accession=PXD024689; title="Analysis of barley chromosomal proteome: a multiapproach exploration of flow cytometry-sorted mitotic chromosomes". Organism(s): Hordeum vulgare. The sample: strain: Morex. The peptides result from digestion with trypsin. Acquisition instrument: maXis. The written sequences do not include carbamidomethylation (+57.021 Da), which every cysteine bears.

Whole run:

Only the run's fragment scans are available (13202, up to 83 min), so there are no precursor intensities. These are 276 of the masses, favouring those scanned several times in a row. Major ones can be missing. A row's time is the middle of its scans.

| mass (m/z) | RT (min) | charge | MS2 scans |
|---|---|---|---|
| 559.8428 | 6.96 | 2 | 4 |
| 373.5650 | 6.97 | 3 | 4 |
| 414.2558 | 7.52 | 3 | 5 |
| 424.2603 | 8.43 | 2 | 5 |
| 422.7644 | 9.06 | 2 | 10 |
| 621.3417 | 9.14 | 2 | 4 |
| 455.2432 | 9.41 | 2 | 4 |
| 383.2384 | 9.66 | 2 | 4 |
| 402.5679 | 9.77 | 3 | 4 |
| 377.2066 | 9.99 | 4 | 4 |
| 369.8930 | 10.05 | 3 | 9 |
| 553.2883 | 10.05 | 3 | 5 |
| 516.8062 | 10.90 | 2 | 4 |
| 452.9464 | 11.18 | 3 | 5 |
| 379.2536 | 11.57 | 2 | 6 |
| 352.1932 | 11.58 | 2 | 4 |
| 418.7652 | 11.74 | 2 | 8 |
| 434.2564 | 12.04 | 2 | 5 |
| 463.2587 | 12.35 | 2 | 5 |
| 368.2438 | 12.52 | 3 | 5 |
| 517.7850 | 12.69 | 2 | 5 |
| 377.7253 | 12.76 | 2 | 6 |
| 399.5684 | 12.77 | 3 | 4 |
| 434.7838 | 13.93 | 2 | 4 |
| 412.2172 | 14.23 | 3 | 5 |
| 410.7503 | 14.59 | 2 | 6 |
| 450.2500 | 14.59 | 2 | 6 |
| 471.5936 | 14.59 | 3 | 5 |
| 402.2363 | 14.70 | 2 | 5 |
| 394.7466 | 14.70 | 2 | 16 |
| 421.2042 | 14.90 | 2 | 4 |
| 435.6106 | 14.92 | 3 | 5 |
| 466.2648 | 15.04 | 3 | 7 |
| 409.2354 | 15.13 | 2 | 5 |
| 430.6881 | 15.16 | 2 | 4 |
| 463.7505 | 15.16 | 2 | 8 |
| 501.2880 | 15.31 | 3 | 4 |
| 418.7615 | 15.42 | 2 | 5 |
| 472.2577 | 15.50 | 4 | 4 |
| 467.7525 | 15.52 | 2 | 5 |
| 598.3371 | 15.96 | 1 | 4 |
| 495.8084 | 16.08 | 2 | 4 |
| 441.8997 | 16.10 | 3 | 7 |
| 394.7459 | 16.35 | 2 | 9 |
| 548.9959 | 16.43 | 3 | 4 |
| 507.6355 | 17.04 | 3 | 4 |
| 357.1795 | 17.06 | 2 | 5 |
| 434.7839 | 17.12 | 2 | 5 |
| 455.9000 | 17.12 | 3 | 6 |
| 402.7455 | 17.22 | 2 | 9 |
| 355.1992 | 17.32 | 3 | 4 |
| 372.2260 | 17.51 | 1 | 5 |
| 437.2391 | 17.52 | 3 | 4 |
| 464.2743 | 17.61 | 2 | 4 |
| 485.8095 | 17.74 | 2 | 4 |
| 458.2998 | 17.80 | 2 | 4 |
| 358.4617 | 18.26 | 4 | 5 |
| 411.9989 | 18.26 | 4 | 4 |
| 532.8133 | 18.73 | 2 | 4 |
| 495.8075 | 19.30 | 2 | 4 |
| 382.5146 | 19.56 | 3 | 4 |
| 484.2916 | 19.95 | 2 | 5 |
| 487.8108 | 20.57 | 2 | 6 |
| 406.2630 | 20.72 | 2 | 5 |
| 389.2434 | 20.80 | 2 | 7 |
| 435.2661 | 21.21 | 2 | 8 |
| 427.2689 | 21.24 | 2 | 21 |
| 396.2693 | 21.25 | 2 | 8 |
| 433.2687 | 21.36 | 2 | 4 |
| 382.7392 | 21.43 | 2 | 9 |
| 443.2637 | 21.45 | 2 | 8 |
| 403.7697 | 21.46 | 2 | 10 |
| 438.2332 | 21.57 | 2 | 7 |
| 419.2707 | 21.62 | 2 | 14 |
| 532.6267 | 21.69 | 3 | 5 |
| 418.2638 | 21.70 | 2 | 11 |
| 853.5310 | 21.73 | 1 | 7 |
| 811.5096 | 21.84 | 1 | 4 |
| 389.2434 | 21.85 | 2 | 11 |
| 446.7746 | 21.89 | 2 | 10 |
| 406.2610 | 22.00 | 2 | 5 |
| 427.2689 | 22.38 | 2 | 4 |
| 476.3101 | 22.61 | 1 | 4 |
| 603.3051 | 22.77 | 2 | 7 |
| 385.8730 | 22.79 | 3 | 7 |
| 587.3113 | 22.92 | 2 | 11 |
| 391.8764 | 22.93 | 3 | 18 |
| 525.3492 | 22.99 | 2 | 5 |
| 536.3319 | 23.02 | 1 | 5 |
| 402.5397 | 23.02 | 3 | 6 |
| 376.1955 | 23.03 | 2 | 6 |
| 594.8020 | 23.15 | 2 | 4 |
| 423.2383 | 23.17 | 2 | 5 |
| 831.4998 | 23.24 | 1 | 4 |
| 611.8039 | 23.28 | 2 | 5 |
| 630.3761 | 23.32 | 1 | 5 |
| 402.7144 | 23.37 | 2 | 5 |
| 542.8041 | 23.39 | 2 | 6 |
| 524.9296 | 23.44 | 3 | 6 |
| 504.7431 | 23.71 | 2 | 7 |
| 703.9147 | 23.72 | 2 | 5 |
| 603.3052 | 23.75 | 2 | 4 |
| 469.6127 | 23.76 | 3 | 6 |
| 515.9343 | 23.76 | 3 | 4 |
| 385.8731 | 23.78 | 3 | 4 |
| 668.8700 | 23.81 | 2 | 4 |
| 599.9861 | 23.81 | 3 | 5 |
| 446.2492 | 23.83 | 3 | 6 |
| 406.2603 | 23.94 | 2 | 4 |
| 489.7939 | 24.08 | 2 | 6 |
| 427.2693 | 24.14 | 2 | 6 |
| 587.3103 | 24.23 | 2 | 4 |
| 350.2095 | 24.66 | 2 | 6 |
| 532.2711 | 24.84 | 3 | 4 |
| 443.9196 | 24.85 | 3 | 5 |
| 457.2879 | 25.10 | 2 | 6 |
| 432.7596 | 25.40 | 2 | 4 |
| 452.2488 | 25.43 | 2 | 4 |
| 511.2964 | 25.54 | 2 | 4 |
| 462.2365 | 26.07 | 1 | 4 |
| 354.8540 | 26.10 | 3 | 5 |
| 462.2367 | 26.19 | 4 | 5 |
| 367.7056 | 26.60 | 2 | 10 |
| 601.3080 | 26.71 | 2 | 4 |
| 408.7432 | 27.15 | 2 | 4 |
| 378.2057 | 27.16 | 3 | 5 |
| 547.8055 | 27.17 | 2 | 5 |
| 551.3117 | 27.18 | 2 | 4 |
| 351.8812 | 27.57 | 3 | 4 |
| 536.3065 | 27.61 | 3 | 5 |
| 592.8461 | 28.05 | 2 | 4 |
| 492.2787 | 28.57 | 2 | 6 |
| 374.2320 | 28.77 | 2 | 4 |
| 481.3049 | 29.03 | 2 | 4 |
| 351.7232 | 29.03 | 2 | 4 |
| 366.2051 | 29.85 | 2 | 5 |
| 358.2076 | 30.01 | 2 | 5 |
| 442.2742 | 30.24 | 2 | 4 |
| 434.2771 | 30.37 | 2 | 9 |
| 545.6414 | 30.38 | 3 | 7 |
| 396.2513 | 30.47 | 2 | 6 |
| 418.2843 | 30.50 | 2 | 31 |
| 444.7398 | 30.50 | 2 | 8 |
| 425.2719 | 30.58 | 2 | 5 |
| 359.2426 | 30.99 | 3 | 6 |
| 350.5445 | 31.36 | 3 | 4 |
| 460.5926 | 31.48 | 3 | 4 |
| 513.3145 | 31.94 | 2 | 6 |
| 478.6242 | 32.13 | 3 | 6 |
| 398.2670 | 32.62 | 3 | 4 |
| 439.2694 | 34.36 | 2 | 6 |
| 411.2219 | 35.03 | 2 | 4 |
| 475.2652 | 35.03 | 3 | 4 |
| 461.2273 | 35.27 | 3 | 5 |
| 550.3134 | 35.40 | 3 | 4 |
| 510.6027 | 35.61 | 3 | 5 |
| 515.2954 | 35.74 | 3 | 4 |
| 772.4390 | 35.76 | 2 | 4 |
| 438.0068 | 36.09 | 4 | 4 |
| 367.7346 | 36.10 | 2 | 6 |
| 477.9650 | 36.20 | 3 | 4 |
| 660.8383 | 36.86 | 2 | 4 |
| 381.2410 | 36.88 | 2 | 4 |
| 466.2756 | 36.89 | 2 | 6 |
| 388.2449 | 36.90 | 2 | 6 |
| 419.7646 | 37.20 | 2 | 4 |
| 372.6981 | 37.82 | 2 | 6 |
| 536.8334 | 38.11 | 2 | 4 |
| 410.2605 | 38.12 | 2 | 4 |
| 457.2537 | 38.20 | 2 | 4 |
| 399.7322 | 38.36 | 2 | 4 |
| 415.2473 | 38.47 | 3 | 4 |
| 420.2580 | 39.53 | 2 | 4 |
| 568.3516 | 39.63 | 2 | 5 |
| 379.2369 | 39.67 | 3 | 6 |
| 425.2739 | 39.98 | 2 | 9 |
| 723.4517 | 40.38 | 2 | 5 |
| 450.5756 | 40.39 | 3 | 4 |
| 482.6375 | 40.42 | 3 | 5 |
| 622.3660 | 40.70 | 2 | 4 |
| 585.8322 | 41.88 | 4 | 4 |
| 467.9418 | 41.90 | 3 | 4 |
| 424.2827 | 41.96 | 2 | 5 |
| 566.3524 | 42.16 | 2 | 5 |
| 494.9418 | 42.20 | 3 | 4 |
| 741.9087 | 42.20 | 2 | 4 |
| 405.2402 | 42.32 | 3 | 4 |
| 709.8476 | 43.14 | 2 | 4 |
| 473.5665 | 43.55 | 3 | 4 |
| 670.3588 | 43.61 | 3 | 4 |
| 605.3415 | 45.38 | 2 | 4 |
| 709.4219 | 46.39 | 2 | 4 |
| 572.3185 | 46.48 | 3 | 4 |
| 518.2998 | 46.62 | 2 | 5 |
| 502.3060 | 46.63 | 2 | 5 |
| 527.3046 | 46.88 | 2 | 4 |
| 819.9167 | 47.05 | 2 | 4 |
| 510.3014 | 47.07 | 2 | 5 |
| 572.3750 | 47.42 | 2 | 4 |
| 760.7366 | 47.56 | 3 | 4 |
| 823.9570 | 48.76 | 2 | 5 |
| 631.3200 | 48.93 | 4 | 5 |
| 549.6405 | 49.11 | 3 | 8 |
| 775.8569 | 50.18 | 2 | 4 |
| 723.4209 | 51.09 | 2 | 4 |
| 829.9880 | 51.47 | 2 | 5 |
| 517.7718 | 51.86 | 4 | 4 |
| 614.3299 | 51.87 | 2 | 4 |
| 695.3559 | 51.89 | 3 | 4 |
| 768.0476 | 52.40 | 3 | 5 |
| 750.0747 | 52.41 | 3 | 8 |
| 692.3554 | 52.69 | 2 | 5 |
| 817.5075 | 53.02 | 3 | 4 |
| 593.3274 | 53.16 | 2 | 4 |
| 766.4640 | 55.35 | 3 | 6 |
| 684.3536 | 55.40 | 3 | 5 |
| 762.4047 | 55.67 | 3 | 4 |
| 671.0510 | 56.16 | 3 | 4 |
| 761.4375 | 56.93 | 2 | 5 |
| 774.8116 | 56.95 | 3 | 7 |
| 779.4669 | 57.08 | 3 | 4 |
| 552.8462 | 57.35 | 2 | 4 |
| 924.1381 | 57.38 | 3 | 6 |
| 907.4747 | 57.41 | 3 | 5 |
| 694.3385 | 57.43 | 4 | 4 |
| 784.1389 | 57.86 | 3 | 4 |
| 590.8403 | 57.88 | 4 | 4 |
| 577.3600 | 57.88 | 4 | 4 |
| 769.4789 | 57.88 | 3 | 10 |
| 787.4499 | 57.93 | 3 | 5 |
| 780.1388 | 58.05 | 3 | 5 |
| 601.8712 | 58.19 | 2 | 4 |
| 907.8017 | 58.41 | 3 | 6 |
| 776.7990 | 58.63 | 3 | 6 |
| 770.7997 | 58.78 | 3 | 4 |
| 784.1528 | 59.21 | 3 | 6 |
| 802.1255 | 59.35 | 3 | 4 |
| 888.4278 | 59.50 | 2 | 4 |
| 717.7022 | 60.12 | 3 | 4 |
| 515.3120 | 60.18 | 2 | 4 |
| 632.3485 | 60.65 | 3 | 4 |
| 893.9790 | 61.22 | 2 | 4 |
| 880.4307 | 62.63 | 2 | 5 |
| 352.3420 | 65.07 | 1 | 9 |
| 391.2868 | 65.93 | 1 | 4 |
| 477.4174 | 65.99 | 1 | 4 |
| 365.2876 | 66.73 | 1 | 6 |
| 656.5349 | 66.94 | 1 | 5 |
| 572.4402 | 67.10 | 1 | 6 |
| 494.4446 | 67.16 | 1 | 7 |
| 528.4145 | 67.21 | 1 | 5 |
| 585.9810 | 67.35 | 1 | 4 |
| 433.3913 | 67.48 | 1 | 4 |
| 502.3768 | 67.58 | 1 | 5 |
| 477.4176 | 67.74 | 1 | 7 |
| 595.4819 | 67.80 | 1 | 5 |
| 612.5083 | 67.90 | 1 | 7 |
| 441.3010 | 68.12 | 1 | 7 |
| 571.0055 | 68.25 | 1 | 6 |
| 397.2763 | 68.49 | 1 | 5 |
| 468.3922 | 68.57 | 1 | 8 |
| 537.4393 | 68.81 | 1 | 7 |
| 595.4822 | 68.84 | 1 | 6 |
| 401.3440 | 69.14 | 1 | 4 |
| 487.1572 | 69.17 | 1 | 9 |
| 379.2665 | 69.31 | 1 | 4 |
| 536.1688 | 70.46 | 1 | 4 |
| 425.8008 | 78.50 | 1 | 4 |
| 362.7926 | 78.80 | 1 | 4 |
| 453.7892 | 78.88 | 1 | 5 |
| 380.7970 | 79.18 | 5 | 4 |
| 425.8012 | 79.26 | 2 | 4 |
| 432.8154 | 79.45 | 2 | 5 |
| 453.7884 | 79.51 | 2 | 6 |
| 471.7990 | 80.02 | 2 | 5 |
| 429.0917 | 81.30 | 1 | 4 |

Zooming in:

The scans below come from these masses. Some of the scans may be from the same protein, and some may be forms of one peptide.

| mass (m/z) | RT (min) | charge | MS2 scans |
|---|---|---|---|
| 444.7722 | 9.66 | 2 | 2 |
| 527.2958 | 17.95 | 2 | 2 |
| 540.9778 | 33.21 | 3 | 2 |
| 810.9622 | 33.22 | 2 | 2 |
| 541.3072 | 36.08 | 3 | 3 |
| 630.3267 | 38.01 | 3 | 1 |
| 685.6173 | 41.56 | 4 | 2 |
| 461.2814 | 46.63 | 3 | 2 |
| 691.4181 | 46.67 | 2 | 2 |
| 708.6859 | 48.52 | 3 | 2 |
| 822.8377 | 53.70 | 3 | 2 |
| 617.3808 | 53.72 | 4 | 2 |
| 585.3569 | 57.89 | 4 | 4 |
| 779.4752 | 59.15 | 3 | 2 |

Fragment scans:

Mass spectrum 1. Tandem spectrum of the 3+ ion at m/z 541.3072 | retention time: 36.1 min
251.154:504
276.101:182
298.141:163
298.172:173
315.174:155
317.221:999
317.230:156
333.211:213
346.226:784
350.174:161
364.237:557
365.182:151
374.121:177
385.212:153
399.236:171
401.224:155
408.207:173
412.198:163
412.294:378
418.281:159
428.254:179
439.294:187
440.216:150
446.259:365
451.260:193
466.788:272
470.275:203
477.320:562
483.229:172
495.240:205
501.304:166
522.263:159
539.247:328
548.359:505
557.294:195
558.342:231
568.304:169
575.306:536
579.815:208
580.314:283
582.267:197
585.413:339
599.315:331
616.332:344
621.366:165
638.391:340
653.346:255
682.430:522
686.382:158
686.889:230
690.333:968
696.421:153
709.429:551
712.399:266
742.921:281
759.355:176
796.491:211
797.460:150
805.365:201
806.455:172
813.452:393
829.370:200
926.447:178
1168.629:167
Ions assigned: y3 317.22, y4 446.26, y5 575.31, y6 690.33, y7 805.37, y12(2+) 686.38, y13(2+) 742.92, b2 251.15, b3 364.24, b4 477.32, b5 548.36, b8(2+) 466.79, b11(2+) 653.35, y4-H2O 428.25, y5-H2O 557.29, b3-H2O 346.23, b10-H2O(2+) 579.82, b10-NH3(2+) 580.31, DEE internal 374.12, y12(2+)+i 686.89
Best hit: HLLLAIRN[+0.9840]DEEIGK [likely, 80%]; or HLLLAIRN[+0.9840]DEELGK [long shot, 15%]
Leucine and isoleucine cannot be told apart here.

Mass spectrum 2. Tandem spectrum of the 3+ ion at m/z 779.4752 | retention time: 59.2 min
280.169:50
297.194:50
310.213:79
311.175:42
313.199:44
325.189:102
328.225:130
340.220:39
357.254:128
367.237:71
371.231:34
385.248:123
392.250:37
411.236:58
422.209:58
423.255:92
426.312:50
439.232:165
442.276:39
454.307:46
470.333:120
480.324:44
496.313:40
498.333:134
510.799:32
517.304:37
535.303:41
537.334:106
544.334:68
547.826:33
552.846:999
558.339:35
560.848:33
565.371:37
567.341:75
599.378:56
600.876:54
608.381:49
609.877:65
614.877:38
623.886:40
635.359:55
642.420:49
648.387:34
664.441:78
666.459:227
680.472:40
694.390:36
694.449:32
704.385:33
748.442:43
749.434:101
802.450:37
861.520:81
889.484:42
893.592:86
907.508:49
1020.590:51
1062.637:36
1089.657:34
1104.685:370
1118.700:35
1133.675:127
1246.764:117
Ions assigned: y3 357.25, y4 470.33, y6 666.46, y8 893.59, y10 1104.69, y10(2+) 552.85, b3 328.23, b4 385.25, b11 1020.59, b11(2+) 510.80, y10-NH3(2+) 544.33, y11-NH3(2+) 600.88, b3-H2O 310.21, b4-H2O 367.24, NPV internal 311.18, LPN internal 325.19, LTGV internal 371.23, PNIN internal 439.23, PNINPV internal 635.36
Best hit: LLTGVTIAHGGVLPNINPVLLPK [toss-up, 60%]; or LLTGVTIAHGGLVPNINPVLLPK [long shot, 30%]
The peaks leave doubt about the order of one residue pair.

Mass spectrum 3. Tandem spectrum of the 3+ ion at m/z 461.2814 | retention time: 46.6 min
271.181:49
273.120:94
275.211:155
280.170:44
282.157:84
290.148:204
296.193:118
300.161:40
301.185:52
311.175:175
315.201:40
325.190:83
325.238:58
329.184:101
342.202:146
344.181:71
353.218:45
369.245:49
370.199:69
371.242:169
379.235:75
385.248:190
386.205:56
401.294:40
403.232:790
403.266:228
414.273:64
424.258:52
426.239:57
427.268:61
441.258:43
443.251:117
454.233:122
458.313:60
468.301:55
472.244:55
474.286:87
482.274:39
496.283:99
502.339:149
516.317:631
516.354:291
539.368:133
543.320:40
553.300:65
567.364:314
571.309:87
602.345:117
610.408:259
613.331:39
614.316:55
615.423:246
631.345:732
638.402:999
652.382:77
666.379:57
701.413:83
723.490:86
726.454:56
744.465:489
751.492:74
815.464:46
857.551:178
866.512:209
Ions assigned: y2 290.15, y3 403.23, y4 516.32, y5 631.35, y7 815.46, b3 371.24, b5 567.36, b6 638.40, b7 751.49, b8 866.51, y2-NH3 273.12, y3-NH3 386.21, y5-H2O 613.33, y5-NH3 614.32, a5 539.37, a6 610.41, a7 723.49, LDL internal 342.20, PVALD internal 496.28
Best hit: TLRPVALDLIDR [near certain, 99%]

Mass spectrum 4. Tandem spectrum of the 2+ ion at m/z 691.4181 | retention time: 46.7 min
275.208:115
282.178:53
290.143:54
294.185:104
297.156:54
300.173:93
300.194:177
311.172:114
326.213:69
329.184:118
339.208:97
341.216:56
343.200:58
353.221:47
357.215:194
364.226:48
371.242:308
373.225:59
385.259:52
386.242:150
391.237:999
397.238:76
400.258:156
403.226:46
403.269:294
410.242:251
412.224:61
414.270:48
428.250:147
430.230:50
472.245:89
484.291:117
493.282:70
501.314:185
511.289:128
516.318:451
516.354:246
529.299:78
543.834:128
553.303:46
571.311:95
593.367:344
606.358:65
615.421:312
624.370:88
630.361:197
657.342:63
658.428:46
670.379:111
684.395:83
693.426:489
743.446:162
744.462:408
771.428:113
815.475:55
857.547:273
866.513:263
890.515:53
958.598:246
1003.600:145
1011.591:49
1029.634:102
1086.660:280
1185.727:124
Same neutral mass as scan 3, at another charge and at about the same time. The peaks in common include scan 3's b3, b8, y2, y3, y4 and y7.
Ions assigned: y2 290.14, y3 403.23, y4 516.32, y7 815.48, y9 1011.59, b3 371.24, b8 866.51
Best hit: TLRPVALDLIDR [very likely, 90%]

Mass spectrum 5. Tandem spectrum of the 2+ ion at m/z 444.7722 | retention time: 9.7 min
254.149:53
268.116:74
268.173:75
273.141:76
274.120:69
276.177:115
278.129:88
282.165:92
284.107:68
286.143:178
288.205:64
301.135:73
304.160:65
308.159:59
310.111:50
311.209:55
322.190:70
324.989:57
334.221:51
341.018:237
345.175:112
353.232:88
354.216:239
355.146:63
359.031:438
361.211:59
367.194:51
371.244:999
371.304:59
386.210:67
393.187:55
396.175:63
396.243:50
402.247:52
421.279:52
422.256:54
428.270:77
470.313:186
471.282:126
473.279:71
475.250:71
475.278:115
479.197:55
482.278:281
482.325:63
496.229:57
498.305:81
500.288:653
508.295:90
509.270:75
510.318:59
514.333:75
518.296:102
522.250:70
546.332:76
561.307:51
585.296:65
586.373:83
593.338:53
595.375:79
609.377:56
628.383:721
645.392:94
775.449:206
Ions assigned: y3 371.24, y4 500.29, y5 628.38, y6 775.45, y3-H2O 353.23, y3-NH3 354.22, y4-H2O 482.28
Best hit: LFKEPVR [very likely, 85%]

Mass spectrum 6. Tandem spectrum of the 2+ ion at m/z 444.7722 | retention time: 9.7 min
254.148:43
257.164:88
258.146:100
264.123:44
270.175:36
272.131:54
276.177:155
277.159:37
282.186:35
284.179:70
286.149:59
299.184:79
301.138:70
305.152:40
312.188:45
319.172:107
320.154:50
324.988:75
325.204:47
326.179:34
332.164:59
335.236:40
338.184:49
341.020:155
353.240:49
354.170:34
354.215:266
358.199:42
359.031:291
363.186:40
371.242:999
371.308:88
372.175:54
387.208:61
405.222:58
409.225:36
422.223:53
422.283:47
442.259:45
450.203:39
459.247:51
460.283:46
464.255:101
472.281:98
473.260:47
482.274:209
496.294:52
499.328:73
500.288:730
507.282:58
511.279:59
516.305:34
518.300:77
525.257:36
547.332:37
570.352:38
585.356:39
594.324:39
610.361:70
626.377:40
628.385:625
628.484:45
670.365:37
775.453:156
The same precursor as scan 5 and at about the same time. Shared peaks include that scan's y3, y4, y5 and y6.
Ions assigned: y3 371.24, y4 500.29, y5 628.39, y6 775.45, b4 518.30, y2-NH3 257.16, y3-NH3 354.22, y4-H2O 482.27, y5-H2O 610.36, KE internal 258.15
Best hit: LFKEPVR [likely, 80%]

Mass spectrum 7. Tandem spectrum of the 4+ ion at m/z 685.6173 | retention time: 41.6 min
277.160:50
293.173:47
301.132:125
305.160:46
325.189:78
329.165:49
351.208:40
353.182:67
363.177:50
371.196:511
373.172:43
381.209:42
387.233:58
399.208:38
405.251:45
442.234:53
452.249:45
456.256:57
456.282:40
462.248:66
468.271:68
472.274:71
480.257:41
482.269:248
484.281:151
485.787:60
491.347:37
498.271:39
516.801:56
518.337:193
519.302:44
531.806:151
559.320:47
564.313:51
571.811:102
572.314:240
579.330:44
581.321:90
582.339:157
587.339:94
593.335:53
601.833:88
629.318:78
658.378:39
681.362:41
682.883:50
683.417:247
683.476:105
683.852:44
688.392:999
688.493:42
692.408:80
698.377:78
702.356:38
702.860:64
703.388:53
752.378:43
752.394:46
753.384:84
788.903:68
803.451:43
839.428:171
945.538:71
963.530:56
Ions assigned: y5 587.34, y6 658.38, y9(2+) 485.79, y11(2+) 571.81, y13(2+) 702.86, y14(2+) 753.38, y15(2+) 788.90, y16(2+) 839.43, y19(3+) 681.36, b3 371.20, b4 484.28, b6 698.38, b8 963.53, b8(2+) 482.27, b9(2+) 531.81, y4-H2O 472.27, b3-H2O 353.18, a4 456.28, GVAP internal 325.19, VDKH internal 480.26
Best hit: LEQIVDKHVTATFN[+0.9840]GDRGVAPALMR [very likely, 95%]

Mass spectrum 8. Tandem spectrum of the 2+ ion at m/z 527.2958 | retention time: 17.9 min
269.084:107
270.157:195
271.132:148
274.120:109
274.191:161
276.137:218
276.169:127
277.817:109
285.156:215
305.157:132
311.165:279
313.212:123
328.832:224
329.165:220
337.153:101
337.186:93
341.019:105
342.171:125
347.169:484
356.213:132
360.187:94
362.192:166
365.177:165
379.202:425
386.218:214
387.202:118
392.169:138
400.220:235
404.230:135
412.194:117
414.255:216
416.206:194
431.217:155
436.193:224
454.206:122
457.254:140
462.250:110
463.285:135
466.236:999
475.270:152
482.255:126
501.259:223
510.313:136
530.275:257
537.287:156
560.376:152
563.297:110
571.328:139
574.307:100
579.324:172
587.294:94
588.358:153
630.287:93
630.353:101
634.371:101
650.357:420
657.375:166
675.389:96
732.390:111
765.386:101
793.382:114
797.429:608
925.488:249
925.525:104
Ions assigned: y3 379.20, y4 466.24, y5 579.32, y6 650.36, y7 797.43, y8 925.49, b3 404.23, b4 475.27, b5 588.36, b6 675.39, b3-H2O 386.22, b3-NH3 387.20, b4-H2O 457.25, b5-NH3 571.33, b6-H2O 657.38
Best hit: KQFAISMTK [near certain, 99%]

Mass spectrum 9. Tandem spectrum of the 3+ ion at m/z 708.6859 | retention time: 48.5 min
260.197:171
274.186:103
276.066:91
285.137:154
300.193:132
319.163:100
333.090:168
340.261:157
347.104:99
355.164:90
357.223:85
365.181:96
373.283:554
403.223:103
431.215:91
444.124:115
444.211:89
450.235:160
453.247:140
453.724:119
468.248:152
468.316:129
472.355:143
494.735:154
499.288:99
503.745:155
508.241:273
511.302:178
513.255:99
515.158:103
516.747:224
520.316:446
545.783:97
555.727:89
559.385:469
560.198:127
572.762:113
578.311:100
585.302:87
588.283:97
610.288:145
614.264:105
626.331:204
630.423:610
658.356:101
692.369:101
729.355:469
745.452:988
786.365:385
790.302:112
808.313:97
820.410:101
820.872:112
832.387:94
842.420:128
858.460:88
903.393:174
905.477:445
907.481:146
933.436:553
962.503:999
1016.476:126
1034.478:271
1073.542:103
Ions assigned: y2 260.20, y3 373.28, y4 472.36, y5 559.39, y6 630.42, y7 745.45, y8 905.48, y8(2+) 453.25, y9 962.50, y10(2+) 545.78, b4 511.30, b5 626.33, b6 786.37, b7 933.44, b8 1034.48, b10(2+) 610.29, y10-NH3 1073.54, b8-H2O 1016.48, b9-H2O(2+) 572.76, DC internal 276.07, FH internal 285.14, SVL internal 300.19, GCD internal 333.09, CDA internal 347.10, FHDC internal 560.20
Best hit: ILFHDCFTQGCDASVLIK [near certain, 99%]

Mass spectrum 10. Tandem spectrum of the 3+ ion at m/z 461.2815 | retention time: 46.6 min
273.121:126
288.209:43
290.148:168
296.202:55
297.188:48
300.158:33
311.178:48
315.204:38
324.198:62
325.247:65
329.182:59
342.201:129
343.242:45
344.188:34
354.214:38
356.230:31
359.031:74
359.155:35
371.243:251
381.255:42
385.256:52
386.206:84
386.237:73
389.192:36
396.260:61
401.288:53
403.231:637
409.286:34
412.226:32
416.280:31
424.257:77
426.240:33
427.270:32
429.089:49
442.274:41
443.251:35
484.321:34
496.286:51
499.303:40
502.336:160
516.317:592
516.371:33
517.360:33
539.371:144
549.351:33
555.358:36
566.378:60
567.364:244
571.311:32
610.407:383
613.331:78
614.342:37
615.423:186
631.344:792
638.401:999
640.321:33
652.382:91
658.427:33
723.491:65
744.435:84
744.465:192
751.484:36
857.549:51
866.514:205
The same precursor as scan 3 and at about the same time. Shared peaks include scan 3's b5, b6, b7, b8, y2, y3, y4 and y5.
Ions assigned: y2 290.15, y3 403.23, y4 516.32, y5 631.34, y6 744.44, b3 371.24, b5 567.36, b6 638.40, b7 751.48, b8 866.51, y2-NH3 273.12, y3-NH3 386.21, y5-H2O 613.33, b3-NH3 354.21, b5-H2O 549.35, a5 539.37, a6 610.41, a7 723.49, ALD internal 300.16, LDL internal 342.20
Best hit: TLRPVALDLIDR [near certain, 99%]

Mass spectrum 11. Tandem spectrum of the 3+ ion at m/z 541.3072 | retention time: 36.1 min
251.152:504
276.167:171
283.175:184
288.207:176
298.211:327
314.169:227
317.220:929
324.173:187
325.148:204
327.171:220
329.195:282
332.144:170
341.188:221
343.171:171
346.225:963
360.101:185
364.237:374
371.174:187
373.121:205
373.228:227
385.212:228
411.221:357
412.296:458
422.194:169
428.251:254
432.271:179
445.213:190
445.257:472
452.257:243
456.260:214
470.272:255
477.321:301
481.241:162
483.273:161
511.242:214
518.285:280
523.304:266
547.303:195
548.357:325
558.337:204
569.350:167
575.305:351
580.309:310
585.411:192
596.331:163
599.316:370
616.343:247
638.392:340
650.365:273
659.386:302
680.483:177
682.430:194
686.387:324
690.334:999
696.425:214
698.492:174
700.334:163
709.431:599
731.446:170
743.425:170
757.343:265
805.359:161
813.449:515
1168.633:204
Ions assigned: y3 317.22, y5 575.31, y6 690.33, y7 805.36, y8(2+) 481.24, y12(2+) 686.39, b2 251.15, b3 364.24, b4 477.32, b5 548.36, y4-H2O 428.25, b3-H2O 346.23, b10-NH3(2+) 580.31, AIRN[+0.9840] internal 456.26
Best hit: HLLLAIRN[+0.9840]DEEIGK [likely, 80%]; or HLLLAIRN[+0.9840]DEELGK [long shot, 15%]
Leucine and isoleucine cannot be told apart here.

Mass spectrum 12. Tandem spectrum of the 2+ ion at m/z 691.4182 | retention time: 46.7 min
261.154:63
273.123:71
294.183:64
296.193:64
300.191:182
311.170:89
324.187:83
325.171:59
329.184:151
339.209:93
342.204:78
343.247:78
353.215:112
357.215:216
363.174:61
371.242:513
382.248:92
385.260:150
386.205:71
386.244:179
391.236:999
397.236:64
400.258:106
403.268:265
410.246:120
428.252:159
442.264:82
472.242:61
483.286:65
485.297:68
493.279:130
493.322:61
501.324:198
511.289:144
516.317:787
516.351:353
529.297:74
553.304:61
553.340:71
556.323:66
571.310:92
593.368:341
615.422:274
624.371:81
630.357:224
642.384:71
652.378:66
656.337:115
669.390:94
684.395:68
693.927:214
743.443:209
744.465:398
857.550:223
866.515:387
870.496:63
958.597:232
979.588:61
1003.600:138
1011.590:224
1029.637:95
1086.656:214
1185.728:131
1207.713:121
Same precursor as scan 4 and at about the same time. Shared peaks include that scan's b3, b8, y4 and y9.
Ions assigned: y4 516.32, y9 1011.59, b3 371.24, b8 866.52, b11 1207.71, y2-NH3 273.12, y3-NH3 386.21, a3 343.25, LDL internal 342.20
Best hit: TLRPVALDLIDR [very likely, 90%]

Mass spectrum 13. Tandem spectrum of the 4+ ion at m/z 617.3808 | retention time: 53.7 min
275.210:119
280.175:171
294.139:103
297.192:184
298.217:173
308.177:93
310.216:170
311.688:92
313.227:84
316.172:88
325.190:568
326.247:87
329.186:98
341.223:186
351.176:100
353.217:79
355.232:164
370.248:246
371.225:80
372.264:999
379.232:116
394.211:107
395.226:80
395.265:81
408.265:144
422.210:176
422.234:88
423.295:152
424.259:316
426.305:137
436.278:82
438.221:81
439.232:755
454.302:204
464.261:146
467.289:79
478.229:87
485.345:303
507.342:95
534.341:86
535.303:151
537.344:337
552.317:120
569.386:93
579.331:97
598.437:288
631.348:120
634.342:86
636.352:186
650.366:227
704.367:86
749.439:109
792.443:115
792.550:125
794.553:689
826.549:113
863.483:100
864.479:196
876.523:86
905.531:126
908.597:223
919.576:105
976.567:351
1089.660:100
Ions assigned: y2 275.21, y3 372.26, y4 485.35, y5 598.44, y7 794.55, y8 908.60, y3-NH3 355.23, b3-H2O 310.22, INP internal 325.19, VLL internal 326.25, INPV internal 424.26
Best hit: LLTGVTIAHGGVLPN[+0.9840]INPVLLPKK selected as M+1 [likely, 80%]

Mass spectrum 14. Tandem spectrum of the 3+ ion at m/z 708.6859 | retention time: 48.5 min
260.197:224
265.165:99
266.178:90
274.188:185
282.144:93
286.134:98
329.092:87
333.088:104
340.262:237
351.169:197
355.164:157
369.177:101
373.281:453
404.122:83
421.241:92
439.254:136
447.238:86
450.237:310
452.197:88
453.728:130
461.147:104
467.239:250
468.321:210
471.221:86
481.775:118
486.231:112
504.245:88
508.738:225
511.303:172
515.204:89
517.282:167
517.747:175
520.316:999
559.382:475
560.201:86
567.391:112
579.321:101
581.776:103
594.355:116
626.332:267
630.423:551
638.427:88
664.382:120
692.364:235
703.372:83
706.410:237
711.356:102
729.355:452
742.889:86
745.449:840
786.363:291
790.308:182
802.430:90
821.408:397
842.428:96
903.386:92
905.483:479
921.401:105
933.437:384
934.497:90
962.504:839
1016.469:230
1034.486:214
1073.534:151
Same precursor as scan 9 and at about the same time. Recurring here: scan 9's b8, y2, y3, y5, y6, y7, y8 and y9.
Ions assigned: y2 260.20, y3 373.28, y5 559.38, y6 630.42, y7 745.45, y8 905.48, y9 962.50, b4 511.30, b5 626.33, b6 786.36, b7 933.44, b8 1034.49, b8(2+) 517.75, b9(2+) 581.78, y10-NH3 1073.53, b8-H2O 1016.47, b8-H2O(2+) 508.74, GCD internal 333.09, QGCD internal 461.15
Best hit: ILFHDCFTQGCDASVLIK [near certain, 99%]

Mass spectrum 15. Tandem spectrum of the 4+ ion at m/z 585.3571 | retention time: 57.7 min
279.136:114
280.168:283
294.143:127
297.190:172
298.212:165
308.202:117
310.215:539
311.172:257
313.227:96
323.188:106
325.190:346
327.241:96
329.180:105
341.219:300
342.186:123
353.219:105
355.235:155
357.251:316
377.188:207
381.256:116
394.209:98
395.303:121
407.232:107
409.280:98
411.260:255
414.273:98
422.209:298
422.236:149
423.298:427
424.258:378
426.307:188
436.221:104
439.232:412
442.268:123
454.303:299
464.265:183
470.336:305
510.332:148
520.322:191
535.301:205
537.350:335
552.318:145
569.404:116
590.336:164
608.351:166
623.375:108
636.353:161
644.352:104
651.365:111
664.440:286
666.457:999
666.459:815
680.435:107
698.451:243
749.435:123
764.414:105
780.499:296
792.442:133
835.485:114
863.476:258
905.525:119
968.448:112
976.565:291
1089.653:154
Ions assigned: y3 357.25, y4 470.34, y5 569.40, y6 666.46, y7 780.50, b7 698.45, b3-H2O 310.22, b7-H2O 680.44, NPV internal 311.17, INP internal 325.19, PVLL internal 423.30, INPV internal 424.26
Best hit: LLTGVTIAHGGVLPN[+0.9840]INPVLLPK selected as M+1 [likely, 80%]

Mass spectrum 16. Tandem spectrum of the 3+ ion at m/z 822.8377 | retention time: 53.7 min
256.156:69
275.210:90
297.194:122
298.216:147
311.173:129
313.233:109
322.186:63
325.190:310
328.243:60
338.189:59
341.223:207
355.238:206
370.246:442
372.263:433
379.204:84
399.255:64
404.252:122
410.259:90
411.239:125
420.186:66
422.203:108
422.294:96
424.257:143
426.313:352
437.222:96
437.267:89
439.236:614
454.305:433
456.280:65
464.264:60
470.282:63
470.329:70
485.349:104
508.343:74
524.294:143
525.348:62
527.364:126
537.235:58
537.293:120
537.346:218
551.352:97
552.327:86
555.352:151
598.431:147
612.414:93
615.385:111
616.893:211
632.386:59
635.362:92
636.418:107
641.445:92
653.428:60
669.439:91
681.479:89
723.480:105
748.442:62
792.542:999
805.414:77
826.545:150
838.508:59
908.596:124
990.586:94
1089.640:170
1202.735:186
Ions assigned: y2 275.21, y3 372.26, y4 485.35, y5 598.43, y8 908.60, y11(2+) 616.89, b20(2+) 990.59, y3-NH3 355.24
Best hit: LLTGVTIAHGGVLPNINPVLLPKK selected as M+2 [long shot, 35%]; or LLTGVTIAHGGVLPN[+0.9840]INPVLLPKK selected as M+1 [long shot, 15%]
The extra dalton could be deamidation or an isotope peak.

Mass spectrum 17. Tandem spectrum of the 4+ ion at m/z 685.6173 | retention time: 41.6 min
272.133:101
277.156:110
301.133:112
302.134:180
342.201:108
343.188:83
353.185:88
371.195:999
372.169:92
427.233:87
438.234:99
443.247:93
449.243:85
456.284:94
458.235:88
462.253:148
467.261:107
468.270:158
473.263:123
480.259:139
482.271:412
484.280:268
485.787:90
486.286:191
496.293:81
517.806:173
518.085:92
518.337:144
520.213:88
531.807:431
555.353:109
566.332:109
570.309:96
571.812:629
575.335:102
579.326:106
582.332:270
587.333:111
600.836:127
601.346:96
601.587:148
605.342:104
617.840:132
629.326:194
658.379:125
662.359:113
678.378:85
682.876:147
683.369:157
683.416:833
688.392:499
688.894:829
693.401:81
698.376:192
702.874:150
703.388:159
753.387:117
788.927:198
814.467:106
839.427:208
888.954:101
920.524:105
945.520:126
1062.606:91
The same precursor as scan 7 and at about the same time. Recurring here: scan 7's b8(2+), b9(2+), y5, y6, y9(2+), y11(2+), y14(2+) and y16(2+).
Ions assigned: y5 587.33, y6 658.38, y8 814.47, y9(2+) 485.79, y11(2+) 571.81, y12(2+) 629.33, y14(2+) 753.39, y16(2+) 839.43, y17(2+) 888.95, b3 371.20, b4 484.28, b6 698.38, b8(2+) 482.27, b9 1062.61, b9(2+) 531.81, b10(2+) 582.33, b11(2+) 617.84, y4-NH3 473.26, y5-NH3 570.31, b3-H2O 353.19, b8-H2O 945.52, a4 456.28, VDKH internal 480.26
Best hit: LEQIVDKHVTATFN[+0.9840]GDRGVAPALMR [near certain, 99%]

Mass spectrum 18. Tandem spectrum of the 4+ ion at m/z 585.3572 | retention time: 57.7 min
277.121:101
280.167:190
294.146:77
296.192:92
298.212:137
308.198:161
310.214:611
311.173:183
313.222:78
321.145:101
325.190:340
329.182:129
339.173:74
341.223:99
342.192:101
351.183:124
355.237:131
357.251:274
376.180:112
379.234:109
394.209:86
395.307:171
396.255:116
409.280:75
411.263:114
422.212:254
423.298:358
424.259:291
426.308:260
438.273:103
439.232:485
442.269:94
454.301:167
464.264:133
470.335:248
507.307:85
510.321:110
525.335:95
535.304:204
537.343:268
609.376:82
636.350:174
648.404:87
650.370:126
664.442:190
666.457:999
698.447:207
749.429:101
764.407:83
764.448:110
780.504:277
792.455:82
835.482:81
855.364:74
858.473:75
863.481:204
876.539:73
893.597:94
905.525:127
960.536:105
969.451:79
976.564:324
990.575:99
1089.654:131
Ions assigned: y3 357.25, y4 470.34, y6 666.46, y7 780.50, b7 698.45, b3-H2O 310.21, NPV internal 311.17, INP internal 325.19, PVLL internal 423.30, INPV internal 424.26
Best hit: LLTGVTIAHGGVLPN[+0.9840]INPVLLPK selected as M+1 [likely, 65%]; or LLTGVTIAHGGVLPNINPVLLPK selected as M+2 [long shot, 10%]
The extra dalton could be deamidation or an isotope peak.

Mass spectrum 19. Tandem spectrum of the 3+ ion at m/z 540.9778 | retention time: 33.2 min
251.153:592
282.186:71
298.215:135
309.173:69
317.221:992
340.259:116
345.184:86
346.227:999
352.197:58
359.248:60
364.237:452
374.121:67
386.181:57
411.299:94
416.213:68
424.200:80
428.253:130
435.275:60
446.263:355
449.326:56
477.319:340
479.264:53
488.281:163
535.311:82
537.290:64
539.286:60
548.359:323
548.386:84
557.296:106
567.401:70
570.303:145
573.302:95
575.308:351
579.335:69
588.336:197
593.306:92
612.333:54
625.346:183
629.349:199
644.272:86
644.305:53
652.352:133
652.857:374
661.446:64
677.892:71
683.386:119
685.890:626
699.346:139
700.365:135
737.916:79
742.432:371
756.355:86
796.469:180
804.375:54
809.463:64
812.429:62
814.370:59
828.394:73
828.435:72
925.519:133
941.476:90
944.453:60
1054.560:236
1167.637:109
Ions assigned: y3 317.22, y4 446.26, y5 575.31, y7 804.38, y9(2+) 537.29, y11(2+) 629.35, y12(2+) 685.89, y13(2+) 742.43, b2 251.15, b3 364.24, b4 477.32, b5 548.36, b6 661.45, b10(2+) 588.34, b11(2+) 652.86, b13(2+) 737.92, y4-H2O 428.25, y5-H2O 557.30, b3-H2O 346.23, b10-H2O(2+) 579.34, a4 449.33, LLA internal 298.22, DEE internal 374.12, RND internal 386.18, LLLA internal 411.30
Best hit: HLLLAIRNDEEIGK [toss-up, 50%]; or HLLLAIRNDEELGK [toss-up, 50%]
Leucine and isoleucine cannot be told apart here.

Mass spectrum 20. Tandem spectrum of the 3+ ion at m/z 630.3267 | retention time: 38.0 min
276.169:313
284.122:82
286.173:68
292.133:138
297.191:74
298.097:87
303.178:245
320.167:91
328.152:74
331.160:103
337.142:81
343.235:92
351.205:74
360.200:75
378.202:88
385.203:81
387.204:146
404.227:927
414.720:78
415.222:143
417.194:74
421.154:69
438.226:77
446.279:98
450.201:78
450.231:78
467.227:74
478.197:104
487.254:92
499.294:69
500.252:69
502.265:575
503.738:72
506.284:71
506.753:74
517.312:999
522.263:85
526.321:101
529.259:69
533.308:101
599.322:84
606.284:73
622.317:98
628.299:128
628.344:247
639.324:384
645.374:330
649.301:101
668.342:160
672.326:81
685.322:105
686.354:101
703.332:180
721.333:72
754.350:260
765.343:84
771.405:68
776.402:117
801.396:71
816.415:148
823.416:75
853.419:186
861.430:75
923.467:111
Ions assigned: y2 276.17, y4 502.27, y5 639.32, y5(2+) 320.17, y6 754.35, y7 853.42, b4 446.28, b5 533.31, b7 776.40, b8 923.47, y3-H2O 387.20, PET internal 328.15, KSD internal 331.16, SDQF internal 478.20
Best hit: GLFKSDQFLVDHPETR [near certain, 99%]

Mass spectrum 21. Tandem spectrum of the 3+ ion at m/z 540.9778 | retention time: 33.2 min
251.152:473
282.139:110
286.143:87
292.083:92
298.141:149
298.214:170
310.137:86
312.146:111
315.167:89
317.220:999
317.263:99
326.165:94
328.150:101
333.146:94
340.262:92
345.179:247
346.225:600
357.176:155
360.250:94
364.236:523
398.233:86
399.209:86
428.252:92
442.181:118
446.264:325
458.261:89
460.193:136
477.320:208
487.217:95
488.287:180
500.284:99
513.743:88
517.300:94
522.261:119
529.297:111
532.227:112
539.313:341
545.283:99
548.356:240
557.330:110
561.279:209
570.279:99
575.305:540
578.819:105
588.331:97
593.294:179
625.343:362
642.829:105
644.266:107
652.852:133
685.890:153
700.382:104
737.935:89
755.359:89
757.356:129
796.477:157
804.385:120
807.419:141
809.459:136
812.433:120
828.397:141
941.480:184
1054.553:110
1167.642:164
Ions assigned: y3 317.22, y4 446.26, y5 575.31, y7 804.39, y12(2+) 685.89, b2 251.15, b3 364.24, b4 477.32, b5 548.36, b10(2+) 588.33, b11(2+) 652.85, y4-H2O 428.25, b3-H2O 346.23, b12-H2O(2+) 700.38, LLA internal 298.21, LLL internal 340.26
Best hit: HLLLAIRNDEEIGK [toss-up, 50%]; or HLLLAIRNDEELGK [toss-up, 50%]
Leucine and isoleucine cannot be told apart here.

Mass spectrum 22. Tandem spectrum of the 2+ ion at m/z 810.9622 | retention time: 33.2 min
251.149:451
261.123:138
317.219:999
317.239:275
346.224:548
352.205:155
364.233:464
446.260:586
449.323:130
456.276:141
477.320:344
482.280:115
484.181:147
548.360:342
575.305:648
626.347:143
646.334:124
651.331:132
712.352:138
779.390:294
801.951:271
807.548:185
Ions assigned: y3 317.22, y4 446.26, y5 575.31, b2 251.15, b3 364.23, b4 477.32, b5 548.36, b3-H2O 346.22, a4 449.32, p-H2O(2+) 801.95
Best hit: HLLLAIRNDEEIGK [toss-up, 50%]; or HLLLAIRNDEELGK [toss-up, 50%]
Leucine and isoleucine cannot be told apart here.

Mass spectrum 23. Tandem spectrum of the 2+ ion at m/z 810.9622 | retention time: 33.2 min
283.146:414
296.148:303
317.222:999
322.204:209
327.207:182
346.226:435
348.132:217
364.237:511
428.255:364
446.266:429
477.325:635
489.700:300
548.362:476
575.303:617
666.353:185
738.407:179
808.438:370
Ions assigned: y3 317.22, y4 446.27, b3 364.24, b4 477.33, b5 548.36, y4-H2O 428.26, b3-H2O 346.23
Best hit: HLLLAIRNDEEIGK [toss-up, 45%]; or HLLLAIRNDEELGK [toss-up, 45%]
Leucine and isoleucine cannot be told apart here.

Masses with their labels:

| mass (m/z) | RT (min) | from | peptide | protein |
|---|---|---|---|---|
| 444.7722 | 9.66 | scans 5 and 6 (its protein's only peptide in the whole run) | LFKEPVR | Predicted protein (F2CRM6) (rests on one peptide) |
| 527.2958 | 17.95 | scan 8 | KQFAISMTK | Peroxidase (A0A8I6Y830) |
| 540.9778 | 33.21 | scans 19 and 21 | HLLLAIRNDEEIGK (I or L uncertain) | Histone H2A (A0A8I6YP21) |
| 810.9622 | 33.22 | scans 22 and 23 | HLLLAIRNDEEIGK (I or L uncertain) | Histone H2A (A0A8I6YP21) |
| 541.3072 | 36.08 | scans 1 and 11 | HLLLAIRN[+0.9840]DEEIGK (I or L uncertain) | Histone H2A (A0A8I6YP21) |
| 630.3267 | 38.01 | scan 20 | GLFKSDQFLVDHPETR | Peroxidase (A0A8I6Y830) |
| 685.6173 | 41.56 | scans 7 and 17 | LEQIVDKHVTATFN[+0.9840]GDRGVAPALMR | Peroxidase (A0A8I6Y830) |
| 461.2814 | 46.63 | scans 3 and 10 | TLRPVALDLIDR | Peroxidase (A0A8I6Y830) |
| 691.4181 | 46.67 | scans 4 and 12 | TLRPVALDLIDR | Peroxidase (A0A8I6Y830) |
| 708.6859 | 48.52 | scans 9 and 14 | ILFHDCFTQGCDASVLIK | Peroxidase (A0A8I6Y830) |
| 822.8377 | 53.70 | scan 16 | LLTGVTIAHGGVLPNINPVLLPKK selected as M+2 (only a guess) | Histone H2A (A0A8I6YP21), if the peptide is right |
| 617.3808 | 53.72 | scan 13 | LLTGVTIAHGGVLPN[+0.9840]INPVLLPKK selected as M+1 (uncertain) | Histone H2A (A0A8I6YP21), if the peptide is right |
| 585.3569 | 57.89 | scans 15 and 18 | LLTGVTIAHGGVLPN[+0.9840]INPVLLPK selected as M+1 (uncertain) | Histone H2A (A0A8I6YP21), if the peptide is right |
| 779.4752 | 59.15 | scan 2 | LLTGVTIAHGGVLPNINPVLLPK (uncertain) | Histone H2A (A0A8I6YP21), if the peptide is right |

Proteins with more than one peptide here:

- Scans 3, 4, 7, 8, 9, 10, 12, 14, 17 and 20: 5 peptides of Peroxidase (LOC123409353, A0A8I6Y830). These scans cover residues 42-84, 97-108, 261-276 and 291-299 of its 341 residues.